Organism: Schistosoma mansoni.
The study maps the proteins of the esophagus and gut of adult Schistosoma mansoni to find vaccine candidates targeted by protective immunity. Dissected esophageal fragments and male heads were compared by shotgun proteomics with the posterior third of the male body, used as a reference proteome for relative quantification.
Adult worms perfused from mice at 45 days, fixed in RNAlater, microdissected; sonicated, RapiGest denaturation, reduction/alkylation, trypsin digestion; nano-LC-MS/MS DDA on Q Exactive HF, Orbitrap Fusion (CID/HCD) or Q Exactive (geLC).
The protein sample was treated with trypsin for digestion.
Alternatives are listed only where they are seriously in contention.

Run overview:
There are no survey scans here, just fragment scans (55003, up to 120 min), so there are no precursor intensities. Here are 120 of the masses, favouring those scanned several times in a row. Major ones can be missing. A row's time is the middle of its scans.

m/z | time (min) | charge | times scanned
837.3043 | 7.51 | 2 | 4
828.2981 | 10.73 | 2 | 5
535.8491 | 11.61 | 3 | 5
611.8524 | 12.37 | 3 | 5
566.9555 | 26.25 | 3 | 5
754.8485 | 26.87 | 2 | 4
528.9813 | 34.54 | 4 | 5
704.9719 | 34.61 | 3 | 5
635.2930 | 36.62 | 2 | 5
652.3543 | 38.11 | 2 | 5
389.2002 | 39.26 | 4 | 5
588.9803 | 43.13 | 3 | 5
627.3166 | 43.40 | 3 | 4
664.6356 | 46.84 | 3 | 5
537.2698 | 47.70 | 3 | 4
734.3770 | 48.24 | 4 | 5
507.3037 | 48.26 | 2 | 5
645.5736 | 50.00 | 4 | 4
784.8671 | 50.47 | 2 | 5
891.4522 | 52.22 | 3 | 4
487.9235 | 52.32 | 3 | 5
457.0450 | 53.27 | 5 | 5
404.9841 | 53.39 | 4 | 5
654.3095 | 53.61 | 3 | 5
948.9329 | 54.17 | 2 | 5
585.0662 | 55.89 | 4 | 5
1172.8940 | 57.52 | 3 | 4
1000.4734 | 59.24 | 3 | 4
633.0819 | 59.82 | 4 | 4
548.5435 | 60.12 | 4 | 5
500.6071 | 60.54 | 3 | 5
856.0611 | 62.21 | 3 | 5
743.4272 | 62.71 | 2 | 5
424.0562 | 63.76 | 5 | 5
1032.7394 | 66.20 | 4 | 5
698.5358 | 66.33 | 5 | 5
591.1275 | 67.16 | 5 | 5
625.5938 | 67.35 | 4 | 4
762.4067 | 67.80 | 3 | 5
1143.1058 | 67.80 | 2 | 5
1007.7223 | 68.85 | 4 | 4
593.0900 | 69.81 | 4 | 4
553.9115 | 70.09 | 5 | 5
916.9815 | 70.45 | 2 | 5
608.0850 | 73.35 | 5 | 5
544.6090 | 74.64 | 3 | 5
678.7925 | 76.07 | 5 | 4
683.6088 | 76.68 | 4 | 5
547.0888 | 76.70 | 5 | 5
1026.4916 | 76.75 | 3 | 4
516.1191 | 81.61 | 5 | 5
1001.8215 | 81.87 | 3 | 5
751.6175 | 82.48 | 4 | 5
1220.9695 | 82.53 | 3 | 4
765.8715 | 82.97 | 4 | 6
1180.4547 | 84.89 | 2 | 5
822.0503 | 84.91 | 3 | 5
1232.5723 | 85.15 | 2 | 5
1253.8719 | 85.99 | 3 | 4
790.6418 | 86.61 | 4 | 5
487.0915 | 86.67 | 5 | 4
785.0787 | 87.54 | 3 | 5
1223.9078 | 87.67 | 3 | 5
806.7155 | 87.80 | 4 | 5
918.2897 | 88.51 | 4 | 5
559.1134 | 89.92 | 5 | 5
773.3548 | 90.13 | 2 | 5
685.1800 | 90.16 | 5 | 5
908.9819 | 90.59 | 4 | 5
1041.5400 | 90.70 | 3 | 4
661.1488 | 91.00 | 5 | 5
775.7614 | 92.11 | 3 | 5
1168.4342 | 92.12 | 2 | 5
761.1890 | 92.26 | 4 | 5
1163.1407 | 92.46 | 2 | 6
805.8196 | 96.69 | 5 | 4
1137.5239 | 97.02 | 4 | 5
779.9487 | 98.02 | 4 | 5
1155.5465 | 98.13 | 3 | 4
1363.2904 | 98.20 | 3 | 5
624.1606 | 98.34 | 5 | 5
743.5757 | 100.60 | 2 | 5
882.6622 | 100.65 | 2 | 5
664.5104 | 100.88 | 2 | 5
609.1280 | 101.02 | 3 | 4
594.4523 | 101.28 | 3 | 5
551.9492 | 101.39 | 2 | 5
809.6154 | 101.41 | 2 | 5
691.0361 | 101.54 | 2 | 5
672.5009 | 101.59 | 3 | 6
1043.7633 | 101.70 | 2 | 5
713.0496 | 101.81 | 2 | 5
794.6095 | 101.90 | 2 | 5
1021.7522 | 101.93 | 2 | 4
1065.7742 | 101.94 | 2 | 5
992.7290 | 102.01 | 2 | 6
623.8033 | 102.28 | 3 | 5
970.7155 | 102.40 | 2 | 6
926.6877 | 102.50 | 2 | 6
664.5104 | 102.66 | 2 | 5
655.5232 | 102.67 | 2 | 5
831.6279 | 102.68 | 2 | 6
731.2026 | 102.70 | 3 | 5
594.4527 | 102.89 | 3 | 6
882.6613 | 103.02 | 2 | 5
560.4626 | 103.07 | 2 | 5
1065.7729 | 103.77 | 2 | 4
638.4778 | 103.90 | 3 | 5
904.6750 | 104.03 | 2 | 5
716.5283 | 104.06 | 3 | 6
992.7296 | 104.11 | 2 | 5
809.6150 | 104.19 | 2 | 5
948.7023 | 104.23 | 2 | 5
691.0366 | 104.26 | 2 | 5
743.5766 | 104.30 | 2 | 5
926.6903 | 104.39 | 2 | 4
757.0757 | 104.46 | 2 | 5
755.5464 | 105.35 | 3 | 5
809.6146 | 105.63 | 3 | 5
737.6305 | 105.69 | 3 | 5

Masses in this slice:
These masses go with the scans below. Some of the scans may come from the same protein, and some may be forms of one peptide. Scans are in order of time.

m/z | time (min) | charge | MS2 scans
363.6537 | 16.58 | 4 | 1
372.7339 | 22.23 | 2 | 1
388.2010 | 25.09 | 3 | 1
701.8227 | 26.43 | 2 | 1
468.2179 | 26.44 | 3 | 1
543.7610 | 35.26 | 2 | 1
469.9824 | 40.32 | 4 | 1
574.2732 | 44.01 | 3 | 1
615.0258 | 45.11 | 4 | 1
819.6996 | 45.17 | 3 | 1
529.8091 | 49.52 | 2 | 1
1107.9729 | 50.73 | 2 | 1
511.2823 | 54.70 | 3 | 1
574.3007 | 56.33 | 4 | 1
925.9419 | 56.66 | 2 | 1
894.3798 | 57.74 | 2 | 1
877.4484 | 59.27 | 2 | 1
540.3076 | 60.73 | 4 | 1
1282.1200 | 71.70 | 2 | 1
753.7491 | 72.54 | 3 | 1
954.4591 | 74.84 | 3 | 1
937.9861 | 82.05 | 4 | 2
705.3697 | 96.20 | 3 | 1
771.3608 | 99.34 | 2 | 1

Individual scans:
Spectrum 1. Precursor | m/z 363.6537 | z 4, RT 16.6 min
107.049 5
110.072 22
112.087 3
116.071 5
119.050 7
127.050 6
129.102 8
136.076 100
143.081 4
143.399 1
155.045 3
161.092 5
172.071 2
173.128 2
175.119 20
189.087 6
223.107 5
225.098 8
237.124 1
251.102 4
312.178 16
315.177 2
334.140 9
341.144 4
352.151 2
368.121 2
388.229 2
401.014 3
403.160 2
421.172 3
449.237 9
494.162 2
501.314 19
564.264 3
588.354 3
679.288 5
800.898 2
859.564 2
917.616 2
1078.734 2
Best candidate: STYSYGNDDHHR
Reliability: 0.99
Other contenders: nothing close
Protein: DUF3800 domain-containing protein (G4LX23)
Peak labels: imm. H at 110.072, imm. R-NH3 at 112.087, imm. Y at 136.076, a2 at 161.092, int(GN) at 172.071, y1 at 175.119, b2 at 189.087, int(YS-CO) at 223.107, int(YS) at 251.102, y2 at 312.178, b3-H2O at 334.140, b3 at 352.151, int(DDH) at 368.121, b4-H2O at 421.172, y3 at 449.237, y4 at 564.264, y5 at 679.288

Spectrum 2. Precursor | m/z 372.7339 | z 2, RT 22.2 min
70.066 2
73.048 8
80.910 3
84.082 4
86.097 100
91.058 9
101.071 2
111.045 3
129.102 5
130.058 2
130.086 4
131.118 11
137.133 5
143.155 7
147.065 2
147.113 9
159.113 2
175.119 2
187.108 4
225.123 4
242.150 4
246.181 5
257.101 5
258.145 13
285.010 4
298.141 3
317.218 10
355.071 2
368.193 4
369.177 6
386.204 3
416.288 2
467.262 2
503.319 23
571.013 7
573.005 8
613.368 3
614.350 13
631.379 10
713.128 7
Best candidate: IQSVAVK
Reliability: 0.99
Other contenders: nothing close
Protein: ACT domain-containing protein (G4VMG8)
Peak labels: imm. K-NH3 at 84.082, imm. L/I at 86.097, imm. Q at 101.071, y1-H2O at 129.102, y1-NH3 at 130.086, y1 at 147.113, int(SV-CO) at 159.113, int(SV) at 187.108, b2-NH3 at 225.123, b2 at 242.150, y2 at 246.181, int(SVA) at 258.145, y3 at 317.218, int(QSVA) at 386.204, y4 at 416.288, y5 at 503.319, y6-H2O at 613.368, y6-NH3 at 614.350, y6 at 631.379

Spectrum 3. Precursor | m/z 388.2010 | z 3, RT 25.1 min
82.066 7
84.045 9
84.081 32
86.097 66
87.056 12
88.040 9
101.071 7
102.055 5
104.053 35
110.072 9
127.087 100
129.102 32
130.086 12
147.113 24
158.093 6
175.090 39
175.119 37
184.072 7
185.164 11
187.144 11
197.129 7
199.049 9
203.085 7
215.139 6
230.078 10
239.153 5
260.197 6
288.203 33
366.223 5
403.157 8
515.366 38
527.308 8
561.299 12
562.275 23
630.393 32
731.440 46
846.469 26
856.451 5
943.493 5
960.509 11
Best candidate: AMNDTDKVLR
Reliability: 0.99
Other contenders: nothing close
Protein: DUF3800 domain-containing protein (G4LX23)
Peak labels: imm. K-NH3 at 84.081, imm. L/I at 86.097, imm. N at 87.056, imm. D at 88.040, imm. M at 104.053, y1-NH3 at 158.093, a2 at 175.090, y1 at 175.119, b2 at 203.085, int(ND) at 230.078, y2 at 288.203, y6^2 at 366.223, y4 at 515.366, y5 at 630.393, y6 at 731.440, y7 at 846.469, y8 at 960.509

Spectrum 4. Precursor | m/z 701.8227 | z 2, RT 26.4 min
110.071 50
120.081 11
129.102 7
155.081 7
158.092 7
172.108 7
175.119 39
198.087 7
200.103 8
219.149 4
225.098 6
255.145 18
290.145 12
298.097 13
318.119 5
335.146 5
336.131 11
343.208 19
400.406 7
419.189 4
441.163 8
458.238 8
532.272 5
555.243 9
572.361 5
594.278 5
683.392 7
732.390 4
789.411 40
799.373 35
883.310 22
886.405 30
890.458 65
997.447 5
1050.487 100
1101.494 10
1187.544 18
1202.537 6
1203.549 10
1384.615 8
Best candidate: QSHC[Carbamidomethyl]TGSLLEDR
Reliability: 0.99
Other contenders: nothing close
Protein: DUF3800 domain-containing protein (G4LX23)
Peak labels: imm. H at 110.071, y1-NH3 at 158.092, y1 at 175.119, b2-H2O at 198.087, int(SH) at 225.098, y2 at 290.145, int(HC[Carbamidomethyl]) at 298.097, b3-H2O at 335.146, b6^2 at 336.131, y3 at 419.189, y4 at 532.272, y10^2 at 594.278, y6 at 732.390, y7 at 789.411, y8 at 890.458, y9 at 1050.487, y10 at 1187.544

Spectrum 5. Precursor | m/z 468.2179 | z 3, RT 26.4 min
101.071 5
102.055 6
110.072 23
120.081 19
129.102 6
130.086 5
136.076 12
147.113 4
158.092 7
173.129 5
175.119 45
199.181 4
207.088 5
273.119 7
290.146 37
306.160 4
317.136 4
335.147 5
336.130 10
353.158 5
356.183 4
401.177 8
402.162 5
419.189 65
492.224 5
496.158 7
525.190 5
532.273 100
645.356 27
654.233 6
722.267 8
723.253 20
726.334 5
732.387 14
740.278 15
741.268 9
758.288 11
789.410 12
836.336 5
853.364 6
Same neutral mass as scan 4, in a different charge state and at about the same time. Recurring here: scan 4's b6^2, y1, y2, y3, y4, y6 and y7.
Best candidate: QSHC[Carbamidomethyl]TGSLLEDR
Reliability: 0.99
Other contenders: nothing close
Protein: DUF3800 domain-containing protein (G4LX23)
Peak labels: a1 at 101.071, imm. E at 102.055, imm. H at 110.072, y1-NH3 at 158.092, y1 at 175.119, y2-NH3 at 273.119, y2 at 290.146, b3-H2O at 335.147, b6^2 at 336.130, b3 at 353.158, y3-H2O at 401.177, y3-NH3 at 402.162, y3 at 419.189, b4-NH3 at 496.158, y4 at 532.273, y5 at 645.356, b6-NH3 at 654.233, y6 at 732.387, b7-H2O at 740.278, b7-NH3 at 741.268, b7 at 758.288, y7 at 789.410, b8-H2O at 853.364

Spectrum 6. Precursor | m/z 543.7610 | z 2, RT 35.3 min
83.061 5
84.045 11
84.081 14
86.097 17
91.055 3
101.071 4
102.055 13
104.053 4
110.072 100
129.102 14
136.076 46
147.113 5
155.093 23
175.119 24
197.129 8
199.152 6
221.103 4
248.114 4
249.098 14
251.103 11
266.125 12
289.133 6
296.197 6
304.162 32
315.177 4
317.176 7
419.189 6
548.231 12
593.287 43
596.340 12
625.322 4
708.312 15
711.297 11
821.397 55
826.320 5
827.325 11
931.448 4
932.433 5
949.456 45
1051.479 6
Best candidate: HQLDTWMR
Reliability: 0.99
Other contenders: nothing close
Protein: Leukotriene A4 hydrolase (M01 family) (G4M023)
Peak labels: imm. Q-NH3 at 84.045, imm. L/I at 86.097, imm. Q at 101.071, imm. M at 104.053, imm. H at 110.072, y1 at 175.119, b2-H2O at 248.114, b2-NH3 at 249.098, b2 at 266.125, y2-NH3 at 289.133, y4 at 593.287, y5 at 708.312, y6 at 821.397, y7-H2O at 931.448, y7-NH3 at 932.433, y7 at 949.456

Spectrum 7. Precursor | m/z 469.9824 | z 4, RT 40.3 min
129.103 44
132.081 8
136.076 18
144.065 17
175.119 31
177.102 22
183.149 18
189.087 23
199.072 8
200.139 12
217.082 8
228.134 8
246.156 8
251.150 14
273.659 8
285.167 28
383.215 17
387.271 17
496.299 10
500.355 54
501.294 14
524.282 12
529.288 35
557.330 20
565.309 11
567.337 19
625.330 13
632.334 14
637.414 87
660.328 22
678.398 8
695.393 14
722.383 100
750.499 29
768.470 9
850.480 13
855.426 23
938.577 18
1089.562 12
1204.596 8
Best candidate: RQPFMFSQC[Carbamidomethyl]QAIHAR
Reliability: 0.99
Other contenders: nothing close
Protein: Leukotriene A4 hydrolase (M01 family) (G4M023)
Peak labels: y1 at 175.119, y2 at 246.156, b2 at 285.167, y3 at 383.215, y4 at 496.299, a4 at 501.294, b4 at 529.288, y5 at 567.337, a5 at 632.334, b5 at 660.328, y6 at 695.393, y7 at 855.426
Looks chimeric with: DTNLLKPTSVYR, 3+, precursor 469.59. Ions: b2 at 217.082, y4 at 524.282, y5 at 625.330, y6 at 722.383, y7 at 850.480

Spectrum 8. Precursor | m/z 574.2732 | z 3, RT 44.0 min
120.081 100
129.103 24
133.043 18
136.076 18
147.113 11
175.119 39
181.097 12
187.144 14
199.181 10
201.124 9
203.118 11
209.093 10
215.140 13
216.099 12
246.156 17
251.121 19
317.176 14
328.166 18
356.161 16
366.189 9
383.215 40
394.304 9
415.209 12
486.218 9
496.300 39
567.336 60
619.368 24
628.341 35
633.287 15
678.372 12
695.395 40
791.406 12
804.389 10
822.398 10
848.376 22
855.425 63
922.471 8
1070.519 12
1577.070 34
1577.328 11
Relative to scan 7, the neutral mass is about 156.10 Da lighter. Recurring here: that scan's y1, y2, y3, y4, y5, y6 and y7.
Best candidate: QPFMFSQC[Carbamidomethyl]QAIHAR
Reliability: 0.99
Other contenders: nothing close
Protein: Leukotriene A4 hydrolase (M01 family) (G4M023)
Peak labels: imm. F at 120.081, imm. C(cam) at 133.043, y1 at 175.119, b2-NH3 at 209.093, int(SQ) at 216.099, y2 at 246.156, b3-NH3 at 356.161, y3-NH3 at 366.189, y3 at 383.215, b4-H2O at 486.218, y4 at 496.300, y5 at 567.336, b5-H2O at 633.287, y6-NH3 at 678.372, y6 at 695.395, b7-H2O at 848.376, y7 at 855.425, y9 at 1070.519

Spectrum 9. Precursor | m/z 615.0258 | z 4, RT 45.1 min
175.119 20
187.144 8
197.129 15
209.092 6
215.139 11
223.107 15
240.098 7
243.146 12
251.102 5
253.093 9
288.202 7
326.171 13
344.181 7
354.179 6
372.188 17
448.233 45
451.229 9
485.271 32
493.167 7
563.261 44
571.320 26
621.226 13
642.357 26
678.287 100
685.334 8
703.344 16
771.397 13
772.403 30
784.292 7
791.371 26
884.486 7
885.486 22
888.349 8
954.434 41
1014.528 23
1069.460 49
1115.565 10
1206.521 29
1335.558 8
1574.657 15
Best candidate: NKEIMSYQQEHDYIDDC[Carbamidomethyl]LR
Reliability: 0.99
Other contenders: nothing close
Protein: DUF3800 domain-containing protein (G4LX23)
Peak labels: y1 at 175.119, int(SY-CO) at 223.107, b2 at 243.146, int(SY) at 251.102, int(HD) at 253.093, y2 at 288.202, b3-H2O at 354.179, b3 at 372.188, y3 at 448.233, b4 at 485.271, y4 at 563.261, y5 at 678.287, b6-H2O at 685.334, b6 at 703.344, y6 at 791.371, y7 at 954.434, y8 at 1069.460, y9 at 1206.521, y10 at 1335.558, y12-NH3 at 1574.657

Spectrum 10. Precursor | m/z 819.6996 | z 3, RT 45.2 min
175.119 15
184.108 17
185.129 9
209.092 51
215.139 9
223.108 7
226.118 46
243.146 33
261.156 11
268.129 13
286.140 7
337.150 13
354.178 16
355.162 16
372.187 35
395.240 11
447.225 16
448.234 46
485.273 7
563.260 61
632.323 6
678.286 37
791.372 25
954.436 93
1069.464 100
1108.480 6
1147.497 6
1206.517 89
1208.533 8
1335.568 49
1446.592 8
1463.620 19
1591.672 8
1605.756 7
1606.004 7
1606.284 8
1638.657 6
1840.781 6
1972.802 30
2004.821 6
The same neutral mass as scan 9, in a different charge state and at about the same time. Shared peaks include that scan's y3, y4, y5, y6, y7, y8, y9 and y10.
Best candidate: NKEIMSYQQEHDYIDDC[Carbamidomethyl]LR
Reliability: 0.99
Other contenders: nothing close
Protein: DUF3800 domain-containing protein (G4LX23)
Peak labels: y1 at 175.119, b2-NH3 at 226.118, b2 at 243.146, b3-H2O at 354.178, b3-NH3 at 355.162, b3 at 372.187, y3 at 448.234, b4 at 485.273, y4 at 563.260, y5 at 678.286, y6 at 791.372, y7 at 954.436, y8 at 1069.464, y9 at 1206.517, y10 at 1335.568, y11-NH3 at 1446.592, y11 at 1463.620, y12 at 1591.672, y15 at 1972.802

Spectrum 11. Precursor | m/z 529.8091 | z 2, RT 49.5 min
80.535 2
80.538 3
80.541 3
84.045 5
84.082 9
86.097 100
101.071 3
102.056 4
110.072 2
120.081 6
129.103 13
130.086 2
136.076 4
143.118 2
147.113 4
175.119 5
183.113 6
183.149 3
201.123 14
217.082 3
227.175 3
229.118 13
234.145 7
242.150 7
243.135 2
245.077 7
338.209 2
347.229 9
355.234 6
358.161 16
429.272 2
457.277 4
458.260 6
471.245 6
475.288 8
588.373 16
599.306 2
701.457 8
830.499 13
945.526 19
Best candidate: IDELLQLSK
Reliability: 0.99
Other contenders: nothing close
Protein: Leukotriene A4 hydrolase (M01 family) (G4M023)
Peak labels: imm. E-H2O at 84.045, imm. K-NH3 at 84.082, imm. L/I at 86.097, imm. Q at 101.071, imm. E at 102.056, y1-H2O at 129.103, y1-NH3 at 130.086, y1 at 147.113, a2 at 201.123, int(DE-CO) at 217.082, int(LL) at 227.175, b2 at 229.118, y2 at 234.145, int(LQ) at 242.150, int(EL) at 243.135, int(DE) at 245.077, y3 at 347.229, int(LLQ) at 355.234, b3 at 358.161, y4-H2O at 457.277, y4-NH3 at 458.260, b4 at 471.245, y4 at 475.288, y5 at 588.373, y6 at 701.457, y7 at 830.499, y8 at 945.526

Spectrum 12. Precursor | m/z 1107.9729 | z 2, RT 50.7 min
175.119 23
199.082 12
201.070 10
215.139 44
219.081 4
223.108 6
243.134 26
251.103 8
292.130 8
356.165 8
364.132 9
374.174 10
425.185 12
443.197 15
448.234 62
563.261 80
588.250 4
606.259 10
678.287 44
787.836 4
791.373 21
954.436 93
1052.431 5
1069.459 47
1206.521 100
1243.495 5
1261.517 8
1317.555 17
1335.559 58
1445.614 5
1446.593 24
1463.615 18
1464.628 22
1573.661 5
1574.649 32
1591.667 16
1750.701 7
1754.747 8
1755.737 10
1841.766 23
Compared with scan 9, the neutral mass is about 242.14 Da lighter. The peaks in common include scan 9's y3, y4, y5, y6, y7, y8, y9 and y10. Shifted by that mass: that scan's b4 to 243.134 (b2 here).
Best candidate: EIMSYQQEHDYIDDC[Carbamidomethyl]LR
Reliability: 0.99
Other contenders: nothing close
Protein: DUF3800 domain-containing protein (G4LX23)
Peak labels: y1 at 175.119, int(MS-H2O) at 201.070, a2 at 215.139, int(MS) at 219.081, int(SY-CO) at 223.108, b2 at 243.134, int(SY) at 251.103, int(YQ) at 292.130, b3-H2O at 356.165, b3 at 374.174, b4-H2O at 443.197, y3 at 448.234, y4 at 563.261, b5-H2O at 606.259, y5 at 678.287, y12-NH3^2 at 787.836, y6 at 791.373, y7 at 954.436, y8-NH3 at 1052.431, y8 at 1069.459, y9 at 1206.521, b10-H2O at 1243.495, b10 at 1261.517, y10-H2O at 1317.555, y10 at 1335.559, y11-H2O at 1445.614, y11-NH3 at 1446.593, y11 at 1463.615, y11 iso1 at 1464.628, y12-H2O at 1573.661, y12-NH3 at 1574.649, y12 at 1591.667, b14-NH3 at 1750.701, y13 at 1754.747, y13 iso1 at 1755.737, y14 at 1841.766

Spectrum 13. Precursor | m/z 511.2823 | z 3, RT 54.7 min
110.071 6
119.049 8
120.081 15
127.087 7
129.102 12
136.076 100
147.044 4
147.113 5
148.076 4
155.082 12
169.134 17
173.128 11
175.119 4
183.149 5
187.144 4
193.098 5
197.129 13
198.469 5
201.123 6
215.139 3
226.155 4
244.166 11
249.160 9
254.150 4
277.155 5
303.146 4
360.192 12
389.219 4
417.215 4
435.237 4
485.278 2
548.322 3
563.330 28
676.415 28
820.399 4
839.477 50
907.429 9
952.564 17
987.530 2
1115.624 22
Best candidate: YGPVYLYLYRPK
Reliability: 0.99
Other contenders: nothing close
Protein: DUF3800 domain-containing protein (G4LX23)
Peak labels: int(GP-CO) at 127.087, y1-H2O at 129.102, imm. Y at 136.076, y1 at 147.113, int(GP) at 155.082, int(PV-CO) at 169.134, a2 at 193.098, int(PV) at 197.129, y2-H2O at 226.155, y2 at 244.166, int(YL-CO) at 249.160, int(GPV) at 254.150, int(YL) at 277.155, int(PVY) at 360.192, a4 at 389.219, b4 at 417.215, y4 at 563.330, y5 at 676.415, y6 at 839.477, y7 at 952.564, y8 at 1115.624

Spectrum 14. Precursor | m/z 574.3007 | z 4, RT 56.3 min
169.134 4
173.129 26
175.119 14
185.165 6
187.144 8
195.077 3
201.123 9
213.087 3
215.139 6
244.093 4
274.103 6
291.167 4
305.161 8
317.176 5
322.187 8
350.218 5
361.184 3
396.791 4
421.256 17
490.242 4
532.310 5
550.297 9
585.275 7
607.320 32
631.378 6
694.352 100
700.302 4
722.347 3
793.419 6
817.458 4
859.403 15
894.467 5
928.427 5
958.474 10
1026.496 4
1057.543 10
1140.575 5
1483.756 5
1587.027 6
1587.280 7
Best candidate: VLHDAEGHVVTLETVSGEVFR
Reliability: 0.99
Other contenders: nothing close
Protein: Small nuclear ribonucleoprotein Sm D3 (Q4JHT3)
Peak labels: int(VT-CO) at 173.129, y1 at 175.119, a2 at 185.165, int(TL-CO) at 187.144, int(VT) at 201.123, int(TL) at 215.139, int(SGE) at 274.103, y2-NH3 at 305.161, y2 at 322.187, b3 at 350.218, y3 at 421.256, y4 at 550.297, y5 at 607.320, y6 at 694.352, b7 at 722.347, y7 at 793.419, b8 at 859.403, y8 at 894.467, b9 at 958.474, b10 at 1057.543, b11-H2O at 1140.575, b14-H2O at 1483.756

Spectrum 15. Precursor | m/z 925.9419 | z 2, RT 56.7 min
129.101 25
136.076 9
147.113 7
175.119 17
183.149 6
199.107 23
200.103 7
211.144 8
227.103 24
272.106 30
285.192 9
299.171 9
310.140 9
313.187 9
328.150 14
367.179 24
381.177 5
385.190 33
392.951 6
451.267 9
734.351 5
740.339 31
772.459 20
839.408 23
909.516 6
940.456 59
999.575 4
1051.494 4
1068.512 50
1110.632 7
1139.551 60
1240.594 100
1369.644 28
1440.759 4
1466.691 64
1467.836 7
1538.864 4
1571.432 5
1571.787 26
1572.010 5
Best candidate: C[Pyro-carbamidomethyl]KIPETAQTVC[Carbamidomethyl]EYIR
Reliability: 0.75
Other contenders: nothing close
Protein: DUF3800 domain-containing protein (G4LX23), if the peptide is right
Peak labels: imm. Y at 136.076, y1 at 175.119, int(IP-CO) at 183.149, int(PE-CO) at 199.107, int(AQ) at 200.103, int(IP) at 211.144, int(PE) at 227.103, b2 at 272.106, int(PET-H2O) at 310.140, int(PET) at 328.150, b3-H2O at 367.179, b3 at 385.190, y3 at 451.267, y5 at 740.339, y6 at 839.408, y7 at 940.456, y8-NH3 at 1051.494, y8 at 1068.512, y9 at 1139.551, y10 at 1240.594, y11 at 1369.644, y12 at 1466.691

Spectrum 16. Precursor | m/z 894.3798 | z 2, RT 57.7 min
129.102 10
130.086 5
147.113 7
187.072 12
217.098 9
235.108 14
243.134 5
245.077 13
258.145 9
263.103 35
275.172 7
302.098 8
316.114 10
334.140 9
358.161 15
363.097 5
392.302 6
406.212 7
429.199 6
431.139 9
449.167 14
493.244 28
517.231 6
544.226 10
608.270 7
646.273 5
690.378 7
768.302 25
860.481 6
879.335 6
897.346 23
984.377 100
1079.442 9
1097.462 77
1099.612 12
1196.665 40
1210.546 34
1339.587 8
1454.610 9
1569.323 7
Best candidate: FDADELLSEC[Carbamidomethyl]DSMQK
Reliability: 0.99
Other contenders: nothing close
Protein: Leukotriene A4 hydrolase (M01 family) (G4M023)
Peak labels: y1-H2O at 129.102, y1-NH3 at 130.086, y1 at 147.113, int(DA) at 187.072, a2 at 235.108, int(EL) at 243.134, int(DE) at 245.077, y2-NH3 at 258.145, b2 at 263.103, y2 at 275.172, int(DAD) at 302.098, int(ADE) at 316.114, b3 at 334.140, int(DEL) at 358.161, int(C[Carbamidomethyl]DS) at 363.097, y3 at 406.212, int(ADEL) at 429.199, int(DADE) at 431.139, b4 at 449.167, y4 at 493.244, y5 at 608.270, y6 at 768.302, y7-H2O at 879.335, y7 at 897.346, y8 at 984.377, y9-H2O at 1079.442, y9 at 1097.462, y10 at 1210.546, y11 at 1339.587, y12 at 1454.610

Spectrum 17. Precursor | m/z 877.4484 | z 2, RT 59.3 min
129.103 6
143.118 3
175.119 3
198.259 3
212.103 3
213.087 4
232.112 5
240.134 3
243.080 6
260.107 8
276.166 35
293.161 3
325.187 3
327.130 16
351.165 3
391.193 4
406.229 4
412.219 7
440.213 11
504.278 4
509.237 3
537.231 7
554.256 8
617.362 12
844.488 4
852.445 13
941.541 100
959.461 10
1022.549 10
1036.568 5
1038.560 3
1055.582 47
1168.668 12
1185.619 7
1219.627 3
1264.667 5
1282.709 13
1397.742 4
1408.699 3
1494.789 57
Best candidate: VC[Carbamidomethyl]PDNLNPNILLDTR
Reliability: 0.99
Other contenders: nothing close
Protein: Leukotriene A4 hydrolase (M01 family) (G4M023)
Peak labels: y1 at 175.119, int(NP) at 212.103, int(PD) at 213.087, a2 at 232.112, b2 at 260.107, y2 at 276.166, int(LNP) at 325.187, int(PDN) at 327.130, y3 at 391.193, int(PDNL) at 440.213, y4 at 504.278, int(PDNLN) at 554.256, y5 at 617.362, y7 at 844.488, y8 at 941.541, y9-NH3 at 1038.560, y9 at 1055.582, y10 at 1168.668, y11 at 1282.709, y12 at 1397.742, y13 at 1494.789

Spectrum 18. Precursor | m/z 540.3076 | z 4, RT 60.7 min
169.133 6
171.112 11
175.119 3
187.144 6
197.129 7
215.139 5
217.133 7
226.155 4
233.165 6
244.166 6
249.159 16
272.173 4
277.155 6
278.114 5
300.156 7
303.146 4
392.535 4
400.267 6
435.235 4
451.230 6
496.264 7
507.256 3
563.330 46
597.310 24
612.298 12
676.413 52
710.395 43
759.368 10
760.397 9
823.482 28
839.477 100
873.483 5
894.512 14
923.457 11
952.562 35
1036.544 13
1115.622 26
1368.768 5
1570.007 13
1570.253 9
Against scan 13, this peptide measures about 626.38 Da heavier. Shared peaks include scan 13's y2, y4, y5, y6, y7 and y8.
Best candidate: GLITNKYGPVYLYLYRPK
Reliability: 0.99
Other contenders: nothing close
Protein: DUF3800 domain-containing protein (G4LX23)
Peak labels: int(PV-CO) at 169.133, b2 at 171.112, int(IT-CO) at 187.144, int(PV) at 197.129, int(IT) at 215.139, y2-H2O at 226.155, y2 at 244.166, int(YL-CO) at 249.159, int(YL) at 277.155, y3 at 400.267, int(TNKY) at 507.256, y4 at 563.330, y5 at 676.413, y6 at 839.477, y7 at 952.562, y8 at 1115.622, y11 at 1368.768
Looks chimeric with: GGYFGELALLTSHPR, 3+, precursor 539.95. Ions: y1 at 175.119, y2 at 272.173, b3 at 278.114, y4 at 496.264, y5 at 597.310, y6 at 710.395, y7 at 823.482, y8 at 894.512

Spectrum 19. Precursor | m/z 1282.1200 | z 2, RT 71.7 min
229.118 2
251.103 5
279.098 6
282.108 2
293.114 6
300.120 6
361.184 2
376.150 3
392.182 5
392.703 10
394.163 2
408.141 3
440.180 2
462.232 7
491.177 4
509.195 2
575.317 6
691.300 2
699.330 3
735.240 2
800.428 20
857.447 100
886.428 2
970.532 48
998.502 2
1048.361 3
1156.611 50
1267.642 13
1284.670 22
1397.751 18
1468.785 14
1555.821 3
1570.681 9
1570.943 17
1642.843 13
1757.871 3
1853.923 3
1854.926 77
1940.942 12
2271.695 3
Best candidate: IDYETSPDSSALQWLGPQLTADR
Reliability: 0.99
Other contenders: nothing close
Protein: Leukotriene A4 hydrolase (M01 family) (G4M023)
Peak labels: b2 at 229.118, int(DY-CO) at 251.103, int(DY) at 279.098, int(SPD-H2O) at 282.108, int(YE) at 293.114, int(SPD) at 300.120, y3 at 361.184, int(YET-H2O) at 376.150, b3 at 392.182, int(YET) at 394.163, int(DYE) at 408.141, y4 at 462.232, y5 at 575.317, b6-H2O at 691.300, y7 at 800.428, y8 at 857.447, y9 at 970.532, y10 at 1156.611, y11-NH3 at 1267.642, y11 at 1284.670, y12 at 1397.751, y13 at 1468.785, y14 at 1555.821, y15 at 1642.843, y16 at 1757.871, y17 at 1854.926

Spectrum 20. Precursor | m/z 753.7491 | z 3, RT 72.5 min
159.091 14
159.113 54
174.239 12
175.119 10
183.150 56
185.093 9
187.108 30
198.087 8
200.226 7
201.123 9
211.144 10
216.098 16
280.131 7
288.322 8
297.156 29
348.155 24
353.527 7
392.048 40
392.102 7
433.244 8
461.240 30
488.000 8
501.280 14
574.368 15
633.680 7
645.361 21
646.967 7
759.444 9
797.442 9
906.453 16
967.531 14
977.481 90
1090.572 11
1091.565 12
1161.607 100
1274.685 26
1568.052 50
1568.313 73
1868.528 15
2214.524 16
Best candidate: QSVPIPSYLIAIAC[Carbamidomethyl]GDLASRK
Reliability: 0.90
Other contenders: nothing close
Protein: Leukotriene A4 hydrolase (M01 family) (G4M023)
Peak labels: b2-H2O at 198.087, b2 at 216.098, b3-H2O at 297.156, int(PSY) at 348.155, int(IPSY) at 461.240, y5 at 574.368, int(PSYLIA) at 645.361, y8 at 906.453, b9-H2O at 967.531, y9 at 977.481, y10 at 1090.572, y11 at 1161.607, y12 at 1274.685

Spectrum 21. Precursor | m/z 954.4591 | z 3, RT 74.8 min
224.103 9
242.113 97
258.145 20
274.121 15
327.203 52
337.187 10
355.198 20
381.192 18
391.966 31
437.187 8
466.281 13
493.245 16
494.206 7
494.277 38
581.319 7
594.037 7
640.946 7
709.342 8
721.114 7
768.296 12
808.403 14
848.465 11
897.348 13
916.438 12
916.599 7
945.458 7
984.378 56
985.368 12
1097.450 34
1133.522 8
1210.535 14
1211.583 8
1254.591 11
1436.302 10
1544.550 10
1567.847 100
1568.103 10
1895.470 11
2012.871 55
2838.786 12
Best candidate: SPGLPPWIPKFDADELLSEC[Carbamidomethyl]DSMQK at M+1
Reliability: 0.90
Other contenders: nothing close
Protein: Leukotriene A4 hydrolase (M01 family) (G4M023)
Peak labels: b3-H2O at 224.103, b3 at 242.113, y2-NH3 at 258.145, a4 at 327.203, b4-H2O at 337.187, b4 at 355.198, int(PPW) at 381.192, y4 at 493.245, int(LPPW) at 494.277, y6 at 768.296, b8 at 848.465, y7 at 897.348, y8 at 984.378, y9 at 1097.450, y10 at 1210.535, y17 at 2012.871

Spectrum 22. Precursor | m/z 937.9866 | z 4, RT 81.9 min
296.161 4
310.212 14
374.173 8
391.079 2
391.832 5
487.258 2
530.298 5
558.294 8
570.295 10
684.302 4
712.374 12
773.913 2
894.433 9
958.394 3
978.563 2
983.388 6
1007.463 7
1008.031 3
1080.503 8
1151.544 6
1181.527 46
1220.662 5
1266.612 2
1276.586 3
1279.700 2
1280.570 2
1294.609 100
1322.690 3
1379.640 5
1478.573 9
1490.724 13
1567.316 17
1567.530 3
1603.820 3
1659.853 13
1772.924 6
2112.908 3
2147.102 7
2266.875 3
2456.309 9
Best candidate: VVIQC[Carbamidomethyl]VHDDDIPVLMEIINSYGGSLIRPQSPQR
Reliability: 0.90
Other contenders: nothing close
Protein: ACT domain-containing protein (G4VMG8)
Peak labels: int(IPV) at 310.212, int(LME) at 374.173, y4 at 487.258, int(PVLME) at 570.295, y6 at 712.374, y18^2 at 1008.031, b10 at 1181.527, y11-H2O at 1220.662, a11 at 1266.612, b11-H2O at 1276.586, b11 at 1294.609, b13 at 1490.724, b14 at 1603.820, y15 at 1659.853, y16 at 1772.924
Looks chimeric with: APEFIPPLIESQIVEAGEPITFEC[Carbamidomethyl]K, 3+, precursor 938.81. Ions: b5 at 558.294, y5 at 684.302, y7 at 894.433, b9 at 978.563, y9 at 1080.503, y10 at 1151.544, b12 at 1322.690, y12 at 1379.640

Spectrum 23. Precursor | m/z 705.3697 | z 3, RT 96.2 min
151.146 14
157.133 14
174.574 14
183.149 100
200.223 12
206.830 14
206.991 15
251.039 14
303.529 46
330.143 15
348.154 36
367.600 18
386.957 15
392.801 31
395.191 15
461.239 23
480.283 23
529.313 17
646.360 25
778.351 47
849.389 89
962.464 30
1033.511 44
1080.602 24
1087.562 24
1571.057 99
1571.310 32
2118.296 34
Best candidate: [Gln->pyro-Glu]-QSVPIPSYLIAIAC[Carbamidomethyl]GDLASR
Reliability: 0.90
Other contenders: nothing close
Protein: Leukotriene A4 hydrolase (M01 family) (G4M023)
Peak labels: int(PSY-H2O) at 330.143, int(PSY) at 348.154, b4 at 395.191, int(IPSY) at 461.239, y7 at 778.351, y8 at 849.389, y9 at 962.464, y10 at 1033.511

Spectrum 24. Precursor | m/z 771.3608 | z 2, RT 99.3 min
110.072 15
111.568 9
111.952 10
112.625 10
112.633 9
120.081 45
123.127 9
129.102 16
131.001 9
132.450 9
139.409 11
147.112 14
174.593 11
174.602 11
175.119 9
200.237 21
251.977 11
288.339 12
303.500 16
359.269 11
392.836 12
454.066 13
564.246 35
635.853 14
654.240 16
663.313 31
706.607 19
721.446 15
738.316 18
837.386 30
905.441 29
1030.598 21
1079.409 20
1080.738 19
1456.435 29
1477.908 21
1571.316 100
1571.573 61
Best candidate: not identified

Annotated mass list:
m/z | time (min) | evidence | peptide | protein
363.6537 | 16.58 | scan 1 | STYSYGNDDHHR | DUF3800 domain-containing protein (G4LX23)
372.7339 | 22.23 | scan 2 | IQSVAVK | ACT domain-containing protein (G4VMG8)
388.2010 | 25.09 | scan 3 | AMNDTDKVLR | DUF3800 domain-containing protein (G4LX23)
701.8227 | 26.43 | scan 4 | QSHC[Carbamidomethyl]TGSLLEDR | DUF3800 domain-containing protein (G4LX23)
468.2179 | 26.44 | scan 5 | QSHC[Carbamidomethyl]TGSLLEDR | DUF3800 domain-containing protein (G4LX23)
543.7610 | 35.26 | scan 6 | HQLDTWMR | Leukotriene A4 hydrolase (M01 family) (G4M023)
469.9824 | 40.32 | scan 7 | RQPFMFSQC[Carbamidomethyl]QAIHAR | Leukotriene A4 hydrolase (M01 family) (G4M023)
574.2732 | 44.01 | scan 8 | QPFMFSQC[Carbamidomethyl]QAIHAR | Leukotriene A4 hydrolase (M01 family) (G4M023)
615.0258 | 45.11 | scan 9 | NKEIMSYQQEHDYIDDC[Carbamidomethyl]LR | DUF3800 domain-containing protein (G4LX23)
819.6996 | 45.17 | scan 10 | NKEIMSYQQEHDYIDDC[Carbamidomethyl]LR | DUF3800 domain-containing protein (G4LX23)
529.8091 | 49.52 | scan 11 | IDELLQLSK | Leukotriene A4 hydrolase (M01 family) (G4M023)
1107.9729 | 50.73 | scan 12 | EIMSYQQEHDYIDDC[Carbamidomethyl]LR | DUF3800 domain-containing protein (G4LX23)
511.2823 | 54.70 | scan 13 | YGPVYLYLYRPK | DUF3800 domain-containing protein (G4LX23)
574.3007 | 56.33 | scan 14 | VLHDAEGHVVTLETVSGEVFR | Small nuclear ribonucleoprotein Sm D3 (Q4JHT3)
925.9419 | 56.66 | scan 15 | C[Pyro-carbamidomethyl]KIPETAQTVC[Carbamidomethyl]EYIR (uncertain) | DUF3800 domain-containing protein (G4LX23), if the peptide is right
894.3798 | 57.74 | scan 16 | FDADELLSEC[Carbamidomethyl]DSMQK | Leukotriene A4 hydrolase (M01 family) (G4M023)
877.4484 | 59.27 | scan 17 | VC[Carbamidomethyl]PDNLNPNILLDTR | Leukotriene A4 hydrolase (M01 family) (G4M023)
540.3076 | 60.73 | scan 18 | GLITNKYGPVYLYLYRPK | DUF3800 domain-containing protein (G4LX23)
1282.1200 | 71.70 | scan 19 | IDYETSPDSSALQWLGPQLTADR | Leukotriene A4 hydrolase (M01 family) (G4M023)
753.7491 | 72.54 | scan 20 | QSVPIPSYLIAIAC[Carbamidomethyl]GDLASRK | Leukotriene A4 hydrolase (M01 family) (G4M023)
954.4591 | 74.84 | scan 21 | SPGLPPWIPKFDADELLSEC[Carbamidomethyl]DSMQK at M+1 | Leukotriene A4 hydrolase (M01 family) (G4M023)
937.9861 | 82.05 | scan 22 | VVIQC[Carbamidomethyl]VHDDDIPVLMEIINSYGGSLIRPQSPQR | ACT domain-containing protein (G4VMG8)
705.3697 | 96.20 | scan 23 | [Gln->pyro-Glu]-QSVPIPSYLIAIAC[Carbamidomethyl]GDLASR | Leukotriene A4 hydrolase (M01 family) (G4M023)
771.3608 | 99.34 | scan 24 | unassigned | -

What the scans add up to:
- Scans 1, 3, 4, 5, 9, 10, 12, 13 and 18: 7 peptides of DUF3800 domain-containing protein (G4LX23). These scans cover residues 3-21, 66-77, 148-157, 250-267 and 283-294 of its 300 residues. Scan 15 may belong here too.
- Scans 2 and 22: 2 peptides of ACT domain-containing protein (G4VMG8). These scans cover residues 4-36 and 63-69 of its 71 residues.
- Scans 6, 7, 8, 11, 16, 17, 19, 20, 21 and 23: 10 peptides of Leukotriene A4 hydrolase (M01 family) (G4M023). These scans cover residues 45-59, 104-141, 192-212, 439-471 and 521-529 of its 620 residues.